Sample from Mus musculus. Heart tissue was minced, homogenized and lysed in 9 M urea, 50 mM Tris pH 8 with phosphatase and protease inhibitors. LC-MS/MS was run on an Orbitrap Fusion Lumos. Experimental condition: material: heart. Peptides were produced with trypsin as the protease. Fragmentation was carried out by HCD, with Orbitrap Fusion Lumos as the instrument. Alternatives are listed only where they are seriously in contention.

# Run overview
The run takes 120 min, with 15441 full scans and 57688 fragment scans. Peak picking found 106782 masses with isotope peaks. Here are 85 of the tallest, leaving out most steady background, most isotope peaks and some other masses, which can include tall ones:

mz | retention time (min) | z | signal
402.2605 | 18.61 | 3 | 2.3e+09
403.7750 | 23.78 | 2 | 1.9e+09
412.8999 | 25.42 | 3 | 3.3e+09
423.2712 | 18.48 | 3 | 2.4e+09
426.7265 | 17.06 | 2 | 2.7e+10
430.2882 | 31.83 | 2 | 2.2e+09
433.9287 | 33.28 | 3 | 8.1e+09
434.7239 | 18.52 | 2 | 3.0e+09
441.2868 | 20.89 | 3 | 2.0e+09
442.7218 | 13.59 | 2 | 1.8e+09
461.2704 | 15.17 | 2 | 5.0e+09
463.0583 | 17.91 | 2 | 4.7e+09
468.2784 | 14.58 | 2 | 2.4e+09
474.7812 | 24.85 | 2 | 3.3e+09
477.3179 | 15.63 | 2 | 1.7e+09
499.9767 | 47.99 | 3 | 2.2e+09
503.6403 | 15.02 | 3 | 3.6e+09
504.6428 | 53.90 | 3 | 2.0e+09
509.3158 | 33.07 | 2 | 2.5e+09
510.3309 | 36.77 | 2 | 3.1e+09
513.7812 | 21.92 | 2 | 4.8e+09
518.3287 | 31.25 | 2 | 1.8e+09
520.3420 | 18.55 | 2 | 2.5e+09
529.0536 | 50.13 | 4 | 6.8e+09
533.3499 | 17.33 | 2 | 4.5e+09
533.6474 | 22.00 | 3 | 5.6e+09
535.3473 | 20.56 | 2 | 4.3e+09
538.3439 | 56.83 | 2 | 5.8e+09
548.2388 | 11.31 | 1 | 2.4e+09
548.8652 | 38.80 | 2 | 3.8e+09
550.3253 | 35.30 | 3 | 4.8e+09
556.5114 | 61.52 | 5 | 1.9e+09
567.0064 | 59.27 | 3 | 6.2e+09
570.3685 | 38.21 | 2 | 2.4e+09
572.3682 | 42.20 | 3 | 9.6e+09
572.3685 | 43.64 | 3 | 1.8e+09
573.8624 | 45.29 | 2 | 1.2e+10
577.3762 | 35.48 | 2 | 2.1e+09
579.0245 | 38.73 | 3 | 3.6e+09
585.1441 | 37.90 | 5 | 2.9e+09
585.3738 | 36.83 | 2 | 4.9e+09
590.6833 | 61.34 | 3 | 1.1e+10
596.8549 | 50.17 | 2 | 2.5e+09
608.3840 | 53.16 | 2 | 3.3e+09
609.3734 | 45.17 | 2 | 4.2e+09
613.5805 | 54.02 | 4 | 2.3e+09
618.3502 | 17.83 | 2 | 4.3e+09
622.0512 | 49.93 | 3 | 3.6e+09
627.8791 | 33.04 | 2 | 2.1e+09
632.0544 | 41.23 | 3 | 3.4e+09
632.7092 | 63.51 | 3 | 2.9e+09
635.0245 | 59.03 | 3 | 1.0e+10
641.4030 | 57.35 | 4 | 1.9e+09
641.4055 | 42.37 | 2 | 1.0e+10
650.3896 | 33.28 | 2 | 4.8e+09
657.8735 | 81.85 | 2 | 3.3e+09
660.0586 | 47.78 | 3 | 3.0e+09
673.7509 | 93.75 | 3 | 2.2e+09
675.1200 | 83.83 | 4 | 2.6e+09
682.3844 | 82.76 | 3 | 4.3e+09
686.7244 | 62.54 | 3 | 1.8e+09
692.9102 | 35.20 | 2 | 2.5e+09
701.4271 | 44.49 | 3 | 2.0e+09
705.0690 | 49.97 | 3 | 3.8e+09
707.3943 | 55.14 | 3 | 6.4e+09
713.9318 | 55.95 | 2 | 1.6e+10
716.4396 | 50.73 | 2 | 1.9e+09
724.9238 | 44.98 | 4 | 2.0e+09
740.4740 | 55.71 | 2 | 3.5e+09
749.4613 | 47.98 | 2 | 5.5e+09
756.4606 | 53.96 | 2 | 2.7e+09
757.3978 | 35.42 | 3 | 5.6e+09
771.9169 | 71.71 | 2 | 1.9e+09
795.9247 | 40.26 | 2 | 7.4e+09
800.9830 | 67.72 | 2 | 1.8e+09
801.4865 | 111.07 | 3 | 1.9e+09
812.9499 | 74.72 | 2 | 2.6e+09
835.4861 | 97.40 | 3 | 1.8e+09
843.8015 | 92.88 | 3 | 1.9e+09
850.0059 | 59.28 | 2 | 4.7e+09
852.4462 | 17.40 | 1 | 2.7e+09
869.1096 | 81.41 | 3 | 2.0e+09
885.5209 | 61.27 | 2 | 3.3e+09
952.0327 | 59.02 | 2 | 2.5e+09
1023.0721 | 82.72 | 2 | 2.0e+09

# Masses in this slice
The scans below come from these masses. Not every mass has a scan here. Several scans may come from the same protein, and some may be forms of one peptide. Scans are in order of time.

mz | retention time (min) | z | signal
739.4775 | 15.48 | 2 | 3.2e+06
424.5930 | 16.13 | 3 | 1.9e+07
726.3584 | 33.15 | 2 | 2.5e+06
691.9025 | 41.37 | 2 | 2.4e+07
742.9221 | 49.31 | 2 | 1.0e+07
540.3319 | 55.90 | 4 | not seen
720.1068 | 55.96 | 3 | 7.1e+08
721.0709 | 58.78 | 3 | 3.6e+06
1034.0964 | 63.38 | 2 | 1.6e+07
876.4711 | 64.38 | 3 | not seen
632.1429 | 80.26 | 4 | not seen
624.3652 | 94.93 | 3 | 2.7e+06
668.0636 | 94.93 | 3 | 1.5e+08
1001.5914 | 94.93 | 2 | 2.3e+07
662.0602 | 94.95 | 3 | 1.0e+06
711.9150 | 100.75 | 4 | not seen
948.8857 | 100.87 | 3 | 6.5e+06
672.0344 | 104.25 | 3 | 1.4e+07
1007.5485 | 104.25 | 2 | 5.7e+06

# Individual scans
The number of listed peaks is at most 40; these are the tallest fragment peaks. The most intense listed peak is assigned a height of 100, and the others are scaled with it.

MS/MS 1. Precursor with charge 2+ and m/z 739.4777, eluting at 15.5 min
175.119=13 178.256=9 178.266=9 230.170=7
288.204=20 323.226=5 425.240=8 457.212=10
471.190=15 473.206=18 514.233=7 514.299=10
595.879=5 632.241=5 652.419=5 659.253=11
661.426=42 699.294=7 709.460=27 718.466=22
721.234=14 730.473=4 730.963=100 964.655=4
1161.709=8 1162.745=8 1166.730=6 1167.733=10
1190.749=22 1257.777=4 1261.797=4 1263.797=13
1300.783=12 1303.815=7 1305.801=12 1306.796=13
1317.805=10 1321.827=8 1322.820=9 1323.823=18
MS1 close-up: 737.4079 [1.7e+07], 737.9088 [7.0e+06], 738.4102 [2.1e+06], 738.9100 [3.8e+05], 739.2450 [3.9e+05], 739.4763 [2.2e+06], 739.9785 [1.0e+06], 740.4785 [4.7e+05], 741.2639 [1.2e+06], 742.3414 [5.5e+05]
Annotation:
| m/z | ion |
|---|---|
| 175.119 | y1 |
| 288.204 | y2 |
| 514.299 | y4 |
| 964.655 | b3 |
| 1190.749 | b5 |
| 595.879 | b5^2 |
| 652.419 | b6^2 |
| 730.473 | parent-18^2 |
| 730.963 | parent-17^2 |
Matches:
1. [+304.2071]-AK[+304.2071]RPELR (fair, 65%)

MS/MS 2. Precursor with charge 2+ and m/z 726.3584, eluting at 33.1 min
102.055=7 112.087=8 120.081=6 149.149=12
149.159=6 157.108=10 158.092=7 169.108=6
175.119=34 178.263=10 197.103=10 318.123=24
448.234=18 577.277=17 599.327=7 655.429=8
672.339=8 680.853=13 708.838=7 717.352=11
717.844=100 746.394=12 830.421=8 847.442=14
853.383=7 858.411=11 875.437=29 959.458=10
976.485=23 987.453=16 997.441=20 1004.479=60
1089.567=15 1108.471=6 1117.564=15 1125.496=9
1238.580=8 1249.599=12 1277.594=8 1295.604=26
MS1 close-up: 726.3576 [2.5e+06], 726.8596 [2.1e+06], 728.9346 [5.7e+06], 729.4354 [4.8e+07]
Annotation:
| m/z | ion |
|---|---|
| 175.119 | y1 |
| 448.234 | y3 |
| 577.277 | y4 |
| 853.383 | y6 |
| 997.441 | y8 |
| 1125.496 | y9 |
| 1238.580 | y10 |
| 1295.604 | y11 |
| 599.327 | b6 |
| 746.394 | b7 |
| 875.437 | b8 |
| 1004.479 | b9 |
| 1117.564 | b10 |
| 1277.594 | b11 |
| 157.108 | y1-18 |
| 158.092 | y1-17 |
| 318.123 | y2-17 |
| 1108.471 | y9-17 |
| 197.103 | b2-17 |
| 858.411 | b8-17 |
| 987.453 | b9-17 |
| 847.442 | a8 |
| 976.485 | a9 |
| 1089.567 | a10 |
| 1249.599 | a11 |
| 717.352 | parent-18^2 |
| 717.844 | parent-17^2 |
| 102.055 | imm E |
| 112.087 | imm R-17 |
| 120.081 | imm F |
Matches:
1. RGLQGSFEELC[+57.0215]R (firm, 99%)

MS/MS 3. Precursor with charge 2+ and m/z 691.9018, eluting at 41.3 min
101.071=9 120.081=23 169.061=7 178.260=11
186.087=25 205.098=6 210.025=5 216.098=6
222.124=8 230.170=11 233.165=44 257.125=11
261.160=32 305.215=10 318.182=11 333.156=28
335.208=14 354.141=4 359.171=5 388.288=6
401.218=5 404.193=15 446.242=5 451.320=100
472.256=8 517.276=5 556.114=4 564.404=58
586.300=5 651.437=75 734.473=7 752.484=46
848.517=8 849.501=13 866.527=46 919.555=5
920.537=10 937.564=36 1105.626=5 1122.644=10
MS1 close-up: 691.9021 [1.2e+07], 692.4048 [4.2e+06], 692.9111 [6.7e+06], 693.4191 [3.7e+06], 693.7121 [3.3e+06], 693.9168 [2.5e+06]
Annotation:
| m/z | ion |
|---|---|
| 451.320 | y1 |
| 564.404 | y2 |
| 651.437 | y3 |
| 752.484 | y4 |
| 866.527 | y5 |
| 937.564 | y6 |
| 1122.644 | y8 |
| 261.160 | b2 |
| 318.182 | b3 |
| 446.242 | b4 |
| 517.276 | b5 |
| 734.473 | y4-18 |
| 848.517 | y5-18 |
| 849.501 | y5-17 |
| 919.555 | y6-18 |
| 920.537 | y6-17 |
| 1105.626 | y8-17 |
| 233.165 | a2 |
| 186.087 | internal-GQ |
| 205.098 | internal-FG |
| 216.098 | internal-NT |
| 257.125 | internal-GQA |
| 333.156 | internal-FGQ |
| 404.193 | internal-FGQA |
| 101.071 | imm Q |
| 120.081 | imm F |
| 305.215 | whole tag |
Matches:
1. IFGQANTSLK[+304.2071] (firm, 99%)

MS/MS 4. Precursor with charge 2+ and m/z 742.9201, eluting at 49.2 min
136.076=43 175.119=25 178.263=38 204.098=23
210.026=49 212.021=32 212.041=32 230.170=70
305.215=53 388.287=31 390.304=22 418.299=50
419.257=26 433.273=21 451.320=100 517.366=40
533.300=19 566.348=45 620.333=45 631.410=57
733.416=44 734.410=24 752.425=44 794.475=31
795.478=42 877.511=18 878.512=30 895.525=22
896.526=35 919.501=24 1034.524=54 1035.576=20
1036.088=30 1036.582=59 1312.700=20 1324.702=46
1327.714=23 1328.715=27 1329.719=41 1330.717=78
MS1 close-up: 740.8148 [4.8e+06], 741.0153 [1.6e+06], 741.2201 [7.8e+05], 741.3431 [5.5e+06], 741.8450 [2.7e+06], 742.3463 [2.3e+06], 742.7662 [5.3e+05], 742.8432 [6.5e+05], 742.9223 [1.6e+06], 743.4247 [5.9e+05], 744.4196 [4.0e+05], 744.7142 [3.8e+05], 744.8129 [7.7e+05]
Annotation:
| m/z | ion |
|---|---|
| 451.320 | y1 |
| 566.348 | y2 |
| 752.425 | y3 |
| 419.257 | b1 |
| 533.300 | b2 |
| 620.333 | b3 |
| 733.416 | b4 |
| 919.501 | b5 |
| 1034.524 | b6 |
| 734.410 | parent-17^2 |
| 305.215 | whole tag |
Matches:
1. [+304.2071]-NNSLWDK[+304.2071] (firm, 99%)

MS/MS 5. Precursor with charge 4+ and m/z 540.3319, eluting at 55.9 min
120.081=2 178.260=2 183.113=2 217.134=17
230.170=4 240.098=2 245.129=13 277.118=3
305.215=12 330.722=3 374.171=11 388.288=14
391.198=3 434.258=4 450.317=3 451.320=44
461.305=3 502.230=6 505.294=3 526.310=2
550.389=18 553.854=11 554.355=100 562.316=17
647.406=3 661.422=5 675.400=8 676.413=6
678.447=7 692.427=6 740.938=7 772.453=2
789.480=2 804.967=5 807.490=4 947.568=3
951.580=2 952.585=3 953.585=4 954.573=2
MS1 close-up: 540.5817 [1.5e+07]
Annotation:
| m/z | ion |
|---|---|
| 451.320 | y1 |
| 550.389 | y2 |
| 678.447 | y3 |
| 807.490 | y4 |
| 526.310 | y6^2 |
| 434.258 | b1 |
| 505.294 | b2 |
| 562.316 | b3 |
| 675.400 | b4 |
| 554.355 | b5^2 |
| 676.413 | b7^2 |
| 740.938 | b8^2 |
| 804.967 | b9^2 |
| 661.422 | y3-17 |
| 789.480 | y4-18 |
| 647.406 | a4 |
| 217.134 | internal-PF-28 |
| 245.129 | internal-PF |
| 277.118 | internal-FE |
| 374.171 | internal-PFE |
| 502.230 | internal-PFEQ |
| 120.081 | imm F |
| 305.215 | whole tag |
Matches:
1. [+304.2071]-EAGLK[+304.2071]PFEQVK[+304.2071] (firm, 99%)

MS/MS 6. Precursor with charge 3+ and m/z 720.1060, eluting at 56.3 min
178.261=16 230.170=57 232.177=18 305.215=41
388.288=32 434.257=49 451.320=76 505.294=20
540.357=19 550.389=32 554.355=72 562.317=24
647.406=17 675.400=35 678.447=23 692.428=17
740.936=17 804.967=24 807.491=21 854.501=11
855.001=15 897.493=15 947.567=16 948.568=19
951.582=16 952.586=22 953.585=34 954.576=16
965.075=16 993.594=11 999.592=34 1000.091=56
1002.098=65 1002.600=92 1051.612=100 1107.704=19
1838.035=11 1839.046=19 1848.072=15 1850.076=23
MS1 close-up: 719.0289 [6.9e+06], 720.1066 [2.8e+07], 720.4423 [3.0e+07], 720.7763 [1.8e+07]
Same neutral mass as scan 5, in a different charge state and at about the same time. The peaks in common include that scan's b4, b5^2, b8^2, b9^2, y1, y2, y3 and y4.
Annotation:
| m/z | ion |
|---|---|
| 451.320 | y1 |
| 550.389 | y2 |
| 678.447 | y3 |
| 807.491 | y4 |
| 1051.612 | y6 |
| 434.257 | b1 |
| 505.294 | b2 |
| 562.317 | b3 |
| 675.400 | b4 |
| 1107.704 | b5 |
| 554.355 | b5^2 |
| 740.936 | b8^2 |
| 804.967 | b9^2 |
| 854.501 | b10^2 |
| 647.406 | a4 |
| 305.215 | whole tag |
| 855.001 | b10^2 M+1 |
Matches:
1. [+304.2071]-EAGLK[+304.2071]PFEQVK[+304.2071] (firm, 99%)

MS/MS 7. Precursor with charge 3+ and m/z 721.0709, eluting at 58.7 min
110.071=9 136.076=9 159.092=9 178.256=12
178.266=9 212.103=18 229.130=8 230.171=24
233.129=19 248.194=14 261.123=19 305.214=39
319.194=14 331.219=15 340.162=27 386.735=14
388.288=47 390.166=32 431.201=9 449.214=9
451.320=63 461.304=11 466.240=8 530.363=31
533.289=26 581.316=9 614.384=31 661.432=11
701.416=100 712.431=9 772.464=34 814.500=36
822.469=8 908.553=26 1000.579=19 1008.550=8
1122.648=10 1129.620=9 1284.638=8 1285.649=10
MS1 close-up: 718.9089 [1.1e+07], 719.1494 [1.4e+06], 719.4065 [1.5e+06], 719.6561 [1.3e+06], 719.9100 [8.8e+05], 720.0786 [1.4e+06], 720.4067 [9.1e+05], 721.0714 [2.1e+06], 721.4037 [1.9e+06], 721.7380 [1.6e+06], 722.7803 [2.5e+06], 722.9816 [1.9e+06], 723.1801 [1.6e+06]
Annotation:
| m/z | ion |
|---|---|
| 451.320 | y1 |
| 614.384 | y2 |
| 701.416 | y3 |
| 814.500 | y4 |
| 1000.579 | y5 |
| 1129.620 | y6 |
| 530.363 | b2 |
| 772.464 | b4 |
| 386.735 | b4^2 |
| 581.316 | b7^2 |
| 212.103 | internal-PN |
| 233.129 | internal-PY-28 |
| 261.123 | internal-PY |
| 340.162 | internal-PNQ |
| 390.166 | internal-PYE |
| 136.076 | imm Y |
| 159.092 | imm W |
| 305.214 | whole tag |
Matches:
1. K[+304.2071]PNQPYEWISYK[+304.2071] (good, 95%)

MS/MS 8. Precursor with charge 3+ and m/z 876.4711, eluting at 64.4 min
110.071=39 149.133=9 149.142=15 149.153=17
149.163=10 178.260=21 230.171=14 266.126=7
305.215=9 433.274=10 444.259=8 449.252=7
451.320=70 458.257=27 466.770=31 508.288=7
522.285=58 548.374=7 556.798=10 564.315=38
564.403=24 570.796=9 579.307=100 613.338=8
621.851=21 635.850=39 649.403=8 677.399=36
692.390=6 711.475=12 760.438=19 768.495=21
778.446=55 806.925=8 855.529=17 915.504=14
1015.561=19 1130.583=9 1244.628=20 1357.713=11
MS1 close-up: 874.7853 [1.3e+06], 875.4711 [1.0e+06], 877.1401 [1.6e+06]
Annotation:
| m/z | ion |
|---|---|
| 451.320 | y1 |
| 564.403 | y2 |
| 711.475 | y3 |
| 768.495 | y4 |
| 855.529 | y5 |
| 1015.561 | y6 |
| 508.288 | y6^2 |
| 1130.583 | y7 |
| 1244.628 | y8 |
| 1357.713 | y9 |
| 433.274 | b2 |
| 564.315 | b3 |
| 677.399 | b4 |
| 778.446 | b5 |
| 915.504 | b6 |
| 458.257 | b6^2 |
| 522.285 | b7^2 |
| 579.307 | b8^2 |
| 635.850 | b9^2 |
| 692.390 | b10^2 |
| 806.925 | b12^2 |
| 760.438 | b5-18 |
| 449.252 | b6-18^2 |
| 570.796 | b8-17^2 |
| 649.403 | a4 |
| 266.126 | internal-HQ |
| 110.071 | imm H |
| 305.215 | whole tag |
Matches:
1. [+304.2071]-GAMITHQNIINDC[+57.0215]SGFIK[+304.2071] (firm, 99%)

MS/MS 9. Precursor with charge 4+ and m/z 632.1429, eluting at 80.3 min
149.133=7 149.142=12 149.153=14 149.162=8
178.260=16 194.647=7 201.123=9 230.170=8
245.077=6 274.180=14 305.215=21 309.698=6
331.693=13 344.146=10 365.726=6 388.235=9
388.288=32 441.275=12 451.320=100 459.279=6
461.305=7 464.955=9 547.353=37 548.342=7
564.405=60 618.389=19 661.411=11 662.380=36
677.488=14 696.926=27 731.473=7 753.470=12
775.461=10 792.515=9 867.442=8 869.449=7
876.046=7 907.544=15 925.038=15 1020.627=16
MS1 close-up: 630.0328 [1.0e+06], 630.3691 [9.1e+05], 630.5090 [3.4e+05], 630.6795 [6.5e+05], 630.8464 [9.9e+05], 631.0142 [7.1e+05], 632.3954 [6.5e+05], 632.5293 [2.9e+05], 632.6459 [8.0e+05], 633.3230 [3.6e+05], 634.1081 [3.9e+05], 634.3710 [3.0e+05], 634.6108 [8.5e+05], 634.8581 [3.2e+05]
Annotation:
| m/z | ion |
|---|---|
| 451.320 | y1 |
| 564.405 | y2 |
| 677.488 | y3 |
| 792.515 | y4 |
| 907.544 | y5 |
| 1020.627 | y6 |
| 876.046 | y10^2 |
| 547.353 | b2 |
| 274.180 | b2^2 |
| 662.380 | b3 |
| 331.693 | b3^2 |
| 775.461 | b4 |
| 388.235 | b4^2 |
| 661.411 | b6^2 |
| 441.275 | b6^3 |
| 696.926 | b7^2 |
| 464.955 | b7^3 |
| 753.470 | b8^2 |
| 925.038 | b11^2 |
| 344.146 | internal-LDD |
| 618.389 | internal-NK[+304.2071]A |
| 731.473 | internal-INK[+304.2071]A |
| 305.215 | whole tag |
Matches:
1. NK[+304.2071]DINK[+304.2071]AILDDLLK[+304.2071] (firm, 99%)

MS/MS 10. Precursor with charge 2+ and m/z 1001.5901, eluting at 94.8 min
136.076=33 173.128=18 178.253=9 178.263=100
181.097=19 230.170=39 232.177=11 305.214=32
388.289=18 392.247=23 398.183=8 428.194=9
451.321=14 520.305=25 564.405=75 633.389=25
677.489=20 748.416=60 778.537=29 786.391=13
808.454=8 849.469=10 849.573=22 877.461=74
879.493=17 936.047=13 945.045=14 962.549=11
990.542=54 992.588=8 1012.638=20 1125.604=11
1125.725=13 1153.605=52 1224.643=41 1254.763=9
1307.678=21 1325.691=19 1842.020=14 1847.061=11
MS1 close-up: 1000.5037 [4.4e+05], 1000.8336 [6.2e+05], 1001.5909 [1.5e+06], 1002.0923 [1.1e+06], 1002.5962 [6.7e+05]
Annotation:
| m/z | ion |
|---|---|
| 564.405 | y2 |
| 677.489 | y3 |
| 778.537 | y4 |
| 849.573 | y5 |
| 1012.638 | y6 |
| 1125.725 | y7 |
| 1254.763 | y8 |
| 392.247 | b1 |
| 520.305 | b2 |
| 633.389 | b3 |
| 748.416 | b4 |
| 877.461 | b5 |
| 990.542 | b6 |
| 1153.605 | b7 |
| 1224.643 | b8 |
| 1325.691 | b9 |
| 936.047 | b11^2 |
| 1307.678 | b9-18 |
| 849.469 | a5 |
| 962.549 | a6 |
| 992.588 | parent-18^2 |
| 136.076 | imm Y |
| 305.214 | whole tag |
Matches:
1. [+304.2071]-SQIDELYATIK[+304.2071]I (firm, 99%)

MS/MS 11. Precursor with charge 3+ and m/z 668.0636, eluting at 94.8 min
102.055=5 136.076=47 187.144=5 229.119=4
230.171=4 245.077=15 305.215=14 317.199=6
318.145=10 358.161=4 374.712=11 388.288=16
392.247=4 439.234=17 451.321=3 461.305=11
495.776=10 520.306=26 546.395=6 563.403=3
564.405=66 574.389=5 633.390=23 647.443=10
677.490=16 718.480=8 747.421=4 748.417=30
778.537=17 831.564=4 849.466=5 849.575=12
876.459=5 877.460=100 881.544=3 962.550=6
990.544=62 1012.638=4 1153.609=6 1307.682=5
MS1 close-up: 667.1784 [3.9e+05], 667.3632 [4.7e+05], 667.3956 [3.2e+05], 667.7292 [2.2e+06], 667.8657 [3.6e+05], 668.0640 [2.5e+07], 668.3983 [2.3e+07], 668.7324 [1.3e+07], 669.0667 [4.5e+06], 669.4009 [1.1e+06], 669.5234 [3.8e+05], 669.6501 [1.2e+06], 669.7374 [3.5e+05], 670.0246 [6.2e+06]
Same neutral mass as scan 10, in a different charge state and at about the same time. Recurring here: scan 10's b5, b6, b7, y2, y3, y4, y5 and y6.
Annotation:
| m/z | ion |
|---|---|
| 564.405 | y2 |
| 677.490 | y3 |
| 778.537 | y4 |
| 849.575 | y5 |
| 1012.638 | y6 |
| 392.247 | b1 |
| 520.306 | b2 |
| 633.390 | b3 |
| 748.417 | b4 |
| 877.460 | b5 |
| 990.544 | b6 |
| 1153.609 | b7 |
| 546.395 | y2-18 |
| 831.564 | y5-18 |
| 1307.682 | b9-18 |
| 849.466 | a5 |
| 962.550 | a6 |
| 229.119 | internal-ID |
| 245.077 | internal-DE |
| 358.161 | internal-IDE |
| 647.443 | internal-TIK[+304.2071] |
| 718.480 | internal-ATIK[+304.2071] |
| 102.055 | imm E |
| 136.076 | imm Y |
| 305.215 | whole tag |
Matches:
1. [+304.2071]-SQIDELYATIK[+304.2071]I (firm, 99%)

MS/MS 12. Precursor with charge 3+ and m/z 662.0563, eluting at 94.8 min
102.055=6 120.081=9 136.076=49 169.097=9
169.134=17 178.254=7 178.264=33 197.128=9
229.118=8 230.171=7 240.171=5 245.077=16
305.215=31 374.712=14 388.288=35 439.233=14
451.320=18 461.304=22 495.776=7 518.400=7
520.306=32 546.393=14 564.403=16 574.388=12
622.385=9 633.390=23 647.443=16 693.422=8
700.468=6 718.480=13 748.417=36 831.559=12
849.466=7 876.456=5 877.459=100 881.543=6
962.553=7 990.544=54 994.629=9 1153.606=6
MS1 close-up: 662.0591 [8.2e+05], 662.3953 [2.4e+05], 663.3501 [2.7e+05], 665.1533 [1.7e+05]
Against scan 10, the neutral mass is about 18.02 Da lighter. The peaks in common include scan 10's b2, b3, b4, b5, b6, b7 and y2. Moved by the same mass: that scan's y5 to 831.559, y6 to 994.629.
Annotation:
| m/z | ion |
|---|---|
| 564.403 | y2 |
| 831.559 | y5 |
| 994.629 | y6 |
| 520.306 | b2 |
| 633.390 | b3 |
| 748.417 | b4 |
| 877.459 | b5 |
| 990.544 | b6 |
| 1153.606 | b7 |
| 546.393 | y2-18 |
| 849.466 | a5 |
| 962.553 | a6 |
| 169.134 | internal-T[-18.0106]I-28 |
| 197.128 | internal-T[-18.0106]I |
| 229.118 | internal-ID |
| 245.077 | internal-DE |
| 700.468 | internal-AT[-18.0106]IK[+304.2071] |
| 102.055 | imm E |
| 136.076 | imm Y |
| 305.215 | whole tag |
Matches:
1. [+304.2071]-SQIDELYAT[-18.0106]IK[+304.2071]I (good, 85%)

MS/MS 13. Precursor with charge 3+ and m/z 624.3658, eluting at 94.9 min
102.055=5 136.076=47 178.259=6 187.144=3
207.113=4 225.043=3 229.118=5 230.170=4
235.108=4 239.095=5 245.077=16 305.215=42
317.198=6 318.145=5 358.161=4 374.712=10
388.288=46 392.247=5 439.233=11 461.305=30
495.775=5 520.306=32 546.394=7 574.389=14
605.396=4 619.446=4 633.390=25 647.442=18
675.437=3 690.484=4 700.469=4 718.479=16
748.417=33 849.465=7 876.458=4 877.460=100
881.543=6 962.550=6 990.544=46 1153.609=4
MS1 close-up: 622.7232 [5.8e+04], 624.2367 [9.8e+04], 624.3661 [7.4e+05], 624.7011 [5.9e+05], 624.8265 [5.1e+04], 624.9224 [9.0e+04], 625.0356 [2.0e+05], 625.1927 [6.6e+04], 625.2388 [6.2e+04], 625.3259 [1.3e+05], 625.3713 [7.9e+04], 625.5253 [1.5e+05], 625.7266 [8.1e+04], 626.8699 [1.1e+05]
Compared with scan 12, the neutral mass is about 113.07 Da lighter. Recurring here: that scan's b2, b3, b4, b5, b6 and b7. Shifted by that mass: that scan's y5 to 718.479 (y4 here), y6 to 881.543 (y5 here).
Annotation:
| m/z | ion |
|---|---|
| 647.442 | y3 |
| 718.479 | y4 |
| 881.543 | y5 |
| 392.247 | b1 |
| 520.306 | b2 |
| 633.390 | b3 |
| 748.417 | b4 |
| 877.460 | b5 |
| 990.544 | b6 |
| 1153.609 | b7 |
| 546.394 | y2-18 |
| 700.469 | y4-18 |
| 605.396 | a3 |
| 849.465 | a5 |
| 962.550 | a6 |
| 207.113 | internal-YA-28 |
| 229.118 | internal-ID |
| 235.108 | internal-YA |
| 245.077 | internal-DE |
| 318.145 | internal-YAT[-18.0106] |
| 358.161 | internal-IDE |
| 102.055 | imm E |
| 136.076 | imm Y |
| 305.215 | whole tag |
Matches:
1. [+304.2071]-SQIDELYAT[-18.0106]IK[+304.2071] (tentative, 60%)

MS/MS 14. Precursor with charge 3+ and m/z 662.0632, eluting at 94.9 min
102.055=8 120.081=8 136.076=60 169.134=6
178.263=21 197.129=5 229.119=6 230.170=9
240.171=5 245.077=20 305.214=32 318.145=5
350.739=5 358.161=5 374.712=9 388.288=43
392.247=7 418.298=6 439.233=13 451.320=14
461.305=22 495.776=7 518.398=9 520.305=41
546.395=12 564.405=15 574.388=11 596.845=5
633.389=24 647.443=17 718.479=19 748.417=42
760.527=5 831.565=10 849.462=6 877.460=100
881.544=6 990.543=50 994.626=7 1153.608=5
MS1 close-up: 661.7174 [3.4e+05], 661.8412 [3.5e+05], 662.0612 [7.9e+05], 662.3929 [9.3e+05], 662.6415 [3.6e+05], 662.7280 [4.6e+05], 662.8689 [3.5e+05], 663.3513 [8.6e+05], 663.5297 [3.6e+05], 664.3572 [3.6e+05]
The same precursor as scan 12 and at about the same time. Shared peaks include scan 12's b3, b4, b5, b6, b7, y2, y5 and y6.
Annotation:
| m/z | ion |
|---|---|
| 564.405 | y2 |
| 760.527 | y4 |
| 831.565 | y5 |
| 994.626 | y6 |
| 392.247 | b1 |
| 520.305 | b2 |
| 633.389 | b3 |
| 748.417 | b4 |
| 877.460 | b5 |
| 990.543 | b6 |
| 1153.608 | b7 |
| 546.395 | y2-18 |
| 849.462 | a5 |
| 169.134 | internal-T[-18.0106]I-28 |
| 197.129 | internal-T[-18.0106]I |
| 229.119 | internal-ID |
| 245.077 | internal-DE |
| 318.145 | internal-YAT[-18.0106] |
| 358.161 | internal-IDE |
| 102.055 | imm E |
| 136.076 | imm Y |
| 305.214 | whole tag |
Matches:
1. [+304.2071]-SQIDELYAT[-18.0106]IK[+304.2071]I (good, 85%)

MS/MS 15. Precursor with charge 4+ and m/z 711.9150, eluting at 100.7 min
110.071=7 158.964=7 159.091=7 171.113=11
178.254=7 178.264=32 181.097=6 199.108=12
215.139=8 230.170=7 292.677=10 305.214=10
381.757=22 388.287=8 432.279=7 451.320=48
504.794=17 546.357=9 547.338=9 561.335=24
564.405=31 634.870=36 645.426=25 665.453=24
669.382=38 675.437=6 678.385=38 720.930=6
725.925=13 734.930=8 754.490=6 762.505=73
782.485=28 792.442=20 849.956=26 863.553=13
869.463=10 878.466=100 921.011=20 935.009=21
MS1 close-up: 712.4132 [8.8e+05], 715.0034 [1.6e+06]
Annotation:
| m/z | ion |
|---|---|
| 451.320 | y1 |
| 564.405 | y2 |
| 665.453 | y3 |
| 762.505 | y4 |
| 381.757 | y4^2 |
| 863.553 | y5 |
| 432.279 | y5^2 |
| 546.357 | b3 |
| 645.426 | b4 |
| 782.485 | b5 |
| 504.794 | b7^2 |
| 561.335 | b8^2 |
| 634.870 | b9^2 |
| 678.385 | b10^2 |
| 734.930 | b11^2 |
| 792.442 | b12^2 |
| 849.956 | b13^2 |
| 878.466 | b14^2 |
| 935.009 | b15^2 |
| 669.382 | b10-18^2 |
| 725.925 | b11-18^2 |
| 869.463 | b14-18^2 |
| 754.490 | a5 |
| 171.113 | internal-AV |
| 181.097 | internal-TP-18 |
| 199.108 | internal-TP |
| 215.139 | internal-LT |
| 110.071 | imm H |
| 305.214 | whole tag |
Matches:
1. [+304.2071]-GIAVHPELFSIDN[+0.9840]GLLTPTLK[+304.2071] (firm, 98%)

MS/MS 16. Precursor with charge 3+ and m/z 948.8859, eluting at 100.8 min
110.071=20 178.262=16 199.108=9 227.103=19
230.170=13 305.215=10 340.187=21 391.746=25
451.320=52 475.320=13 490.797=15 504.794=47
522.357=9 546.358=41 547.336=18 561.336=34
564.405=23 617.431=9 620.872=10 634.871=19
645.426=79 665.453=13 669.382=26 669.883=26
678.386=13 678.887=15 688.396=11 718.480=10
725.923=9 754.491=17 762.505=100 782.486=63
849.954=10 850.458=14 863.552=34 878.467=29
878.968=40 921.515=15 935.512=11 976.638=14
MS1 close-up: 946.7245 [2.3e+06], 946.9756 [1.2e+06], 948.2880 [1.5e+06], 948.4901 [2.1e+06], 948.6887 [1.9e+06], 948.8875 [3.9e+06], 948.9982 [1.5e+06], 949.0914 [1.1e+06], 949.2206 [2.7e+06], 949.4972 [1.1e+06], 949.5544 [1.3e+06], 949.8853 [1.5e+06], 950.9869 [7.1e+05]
The same neutral mass as scan 15, in a different charge state and at about the same time. The peaks in common include that scan's b10^2, b13^2, b14^2, y1, y2, y3, y4 and y5.
Annotation:
| m/z | ion |
|---|---|
| 451.320 | y1 |
| 564.405 | y2 |
| 665.453 | y3 |
| 762.505 | y4 |
| 863.552 | y5 |
| 976.638 | y6 |
| 475.320 | b2 |
| 546.358 | b3 |
| 645.426 | b4 |
| 782.486 | b5 |
| 391.746 | b5^2 |
| 504.794 | b7^2 |
| 561.336 | b8^2 |
| 634.871 | b9^2 |
| 678.386 | b10^2 |
| 849.954 | b13^2 |
| 878.467 | b14^2 |
| 669.382 | b10-18^2 |
| 725.923 | b11-18^2 |
| 617.431 | a4 |
| 754.491 | a5 |
| 199.108 | internal-TP |
| 227.103 | internal-PE |
| 340.187 | internal-PEL |
| 110.071 | imm H |
| 305.215 | whole tag |
| 669.883 | b10-18^2 M+1 |
| 678.887 | b10^2 M+1 |
| 850.458 | b13^2 M+1 |
| 878.968 | b14^2 M+1 |
Matches:
1. [+304.2071]-GIAVHPELFSIDN[+0.9840]GLLTPTLK[+304.2071] (good, 95%)

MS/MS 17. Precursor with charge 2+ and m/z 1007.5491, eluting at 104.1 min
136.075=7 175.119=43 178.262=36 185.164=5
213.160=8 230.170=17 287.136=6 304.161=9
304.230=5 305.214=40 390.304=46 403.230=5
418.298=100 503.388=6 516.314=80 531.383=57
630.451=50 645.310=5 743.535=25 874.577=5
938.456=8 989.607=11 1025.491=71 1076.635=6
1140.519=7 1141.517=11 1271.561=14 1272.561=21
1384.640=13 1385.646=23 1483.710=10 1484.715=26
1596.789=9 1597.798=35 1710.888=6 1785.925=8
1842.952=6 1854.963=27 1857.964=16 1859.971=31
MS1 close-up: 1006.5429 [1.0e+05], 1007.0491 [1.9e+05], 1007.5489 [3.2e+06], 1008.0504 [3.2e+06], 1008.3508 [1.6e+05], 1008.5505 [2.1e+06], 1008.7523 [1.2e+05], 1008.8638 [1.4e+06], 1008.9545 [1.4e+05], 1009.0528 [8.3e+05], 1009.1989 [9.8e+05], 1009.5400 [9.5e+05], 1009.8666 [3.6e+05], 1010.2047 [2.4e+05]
Annotation:
| m/z | ion |
|---|---|
| 175.119 | y1 |
| 304.161 | y2 |
| 403.230 | y3 |
| 516.314 | y4 |
| 938.456 | y8 |
| 1025.491 | y9 |
| 1140.519 | y10 |
| 1271.561 | y11 |
| 1384.640 | y12 |
| 1483.710 | y13 |
| 1596.789 | y14 |
| 418.298 | b1 |
| 531.383 | b2 |
| 630.451 | b3 |
| 743.535 | b4 |
| 874.577 | b5 |
| 989.607 | b6 |
| 1076.635 | b7 |
| 287.136 | y2-17 |
| 390.304 | a1 |
| 503.388 | a2 |
| 185.164 | internal-IV-28 |
| 213.160 | internal-IV |
| 136.075 | imm Y |
| 305.214 | whole tag |
| 1272.561 | y11 M+1 |
Matches:
1. [+304.2071]-IIVIMDSYGSDLVER (firm, 99%)

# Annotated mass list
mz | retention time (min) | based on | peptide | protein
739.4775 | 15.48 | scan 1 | [+304.2071]-AK[+304.2071]RPELR (uncertain) | Acsl1 (or a close relative), if the peptide is right
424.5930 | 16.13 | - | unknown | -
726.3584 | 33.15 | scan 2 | RGLQGSFEELC[+57.0215]R | Acsl1
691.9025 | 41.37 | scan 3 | IFGQANTSLK[+304.2071] | Acsl1
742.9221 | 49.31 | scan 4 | [+304.2071]-NNSLWDK[+304.2071] | Acsl1
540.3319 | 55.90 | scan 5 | [+304.2071]-EAGLK[+304.2071]PFEQVK[+304.2071] | Acsl1
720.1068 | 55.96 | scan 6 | [+304.2071]-EAGLK[+304.2071]PFEQVK[+304.2071] | Acsl1
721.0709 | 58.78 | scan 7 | K[+304.2071]PNQPYEWISYK[+304.2071] | Acsl1
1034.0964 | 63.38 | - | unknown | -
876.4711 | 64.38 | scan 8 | [+304.2071]-GAMITHQNIINDC[+57.0215]SGFIK[+304.2071] | Acsl1
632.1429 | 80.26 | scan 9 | NK[+304.2071]DINK[+304.2071]AILDDLLK[+304.2071] | Acsl1
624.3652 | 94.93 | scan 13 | [+304.2071]-SQIDELYAT[-18.0106]IK[+304.2071] (uncertain) | Acsl1, if the peptide is right
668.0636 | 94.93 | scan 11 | [+304.2071]-SQIDELYATIK[+304.2071]I | Acsl1
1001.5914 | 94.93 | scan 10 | [+304.2071]-SQIDELYATIK[+304.2071]I | Acsl1
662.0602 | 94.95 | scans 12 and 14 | [+304.2071]-SQIDELYAT[-18.0106]IK[+304.2071]I | Acsl1
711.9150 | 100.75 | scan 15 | [+304.2071]-GIAVHPELFSIDN[+0.9840]GLLTPTLK[+304.2071] | Acsl1
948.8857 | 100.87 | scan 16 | [+304.2071]-GIAVHPELFSIDN[+0.9840]GLLTPTLK[+304.2071] | Acsl1
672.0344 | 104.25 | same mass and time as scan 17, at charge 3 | [+304.2071]-IIVIMDSYGSDLVER | Acsl1
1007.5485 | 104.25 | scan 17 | [+304.2071]-IIVIMDSYGSDLVER | Acsl1

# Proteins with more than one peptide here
- Scans 2, 3, 4, 5, 6, 7, 8, 9, 10, 11, 12, 14, 15, 16 and 17: 10 peptides of Long-chain-fatty-acid--CoA ligase 1 (Acsl1, P41216). These scans cover residues 114-125, 224-238, 286-303, 378-387, 409-415, 616-641, 645-676 and 688-699 of its 699 residues. Scans 1 and 13 may belong here too.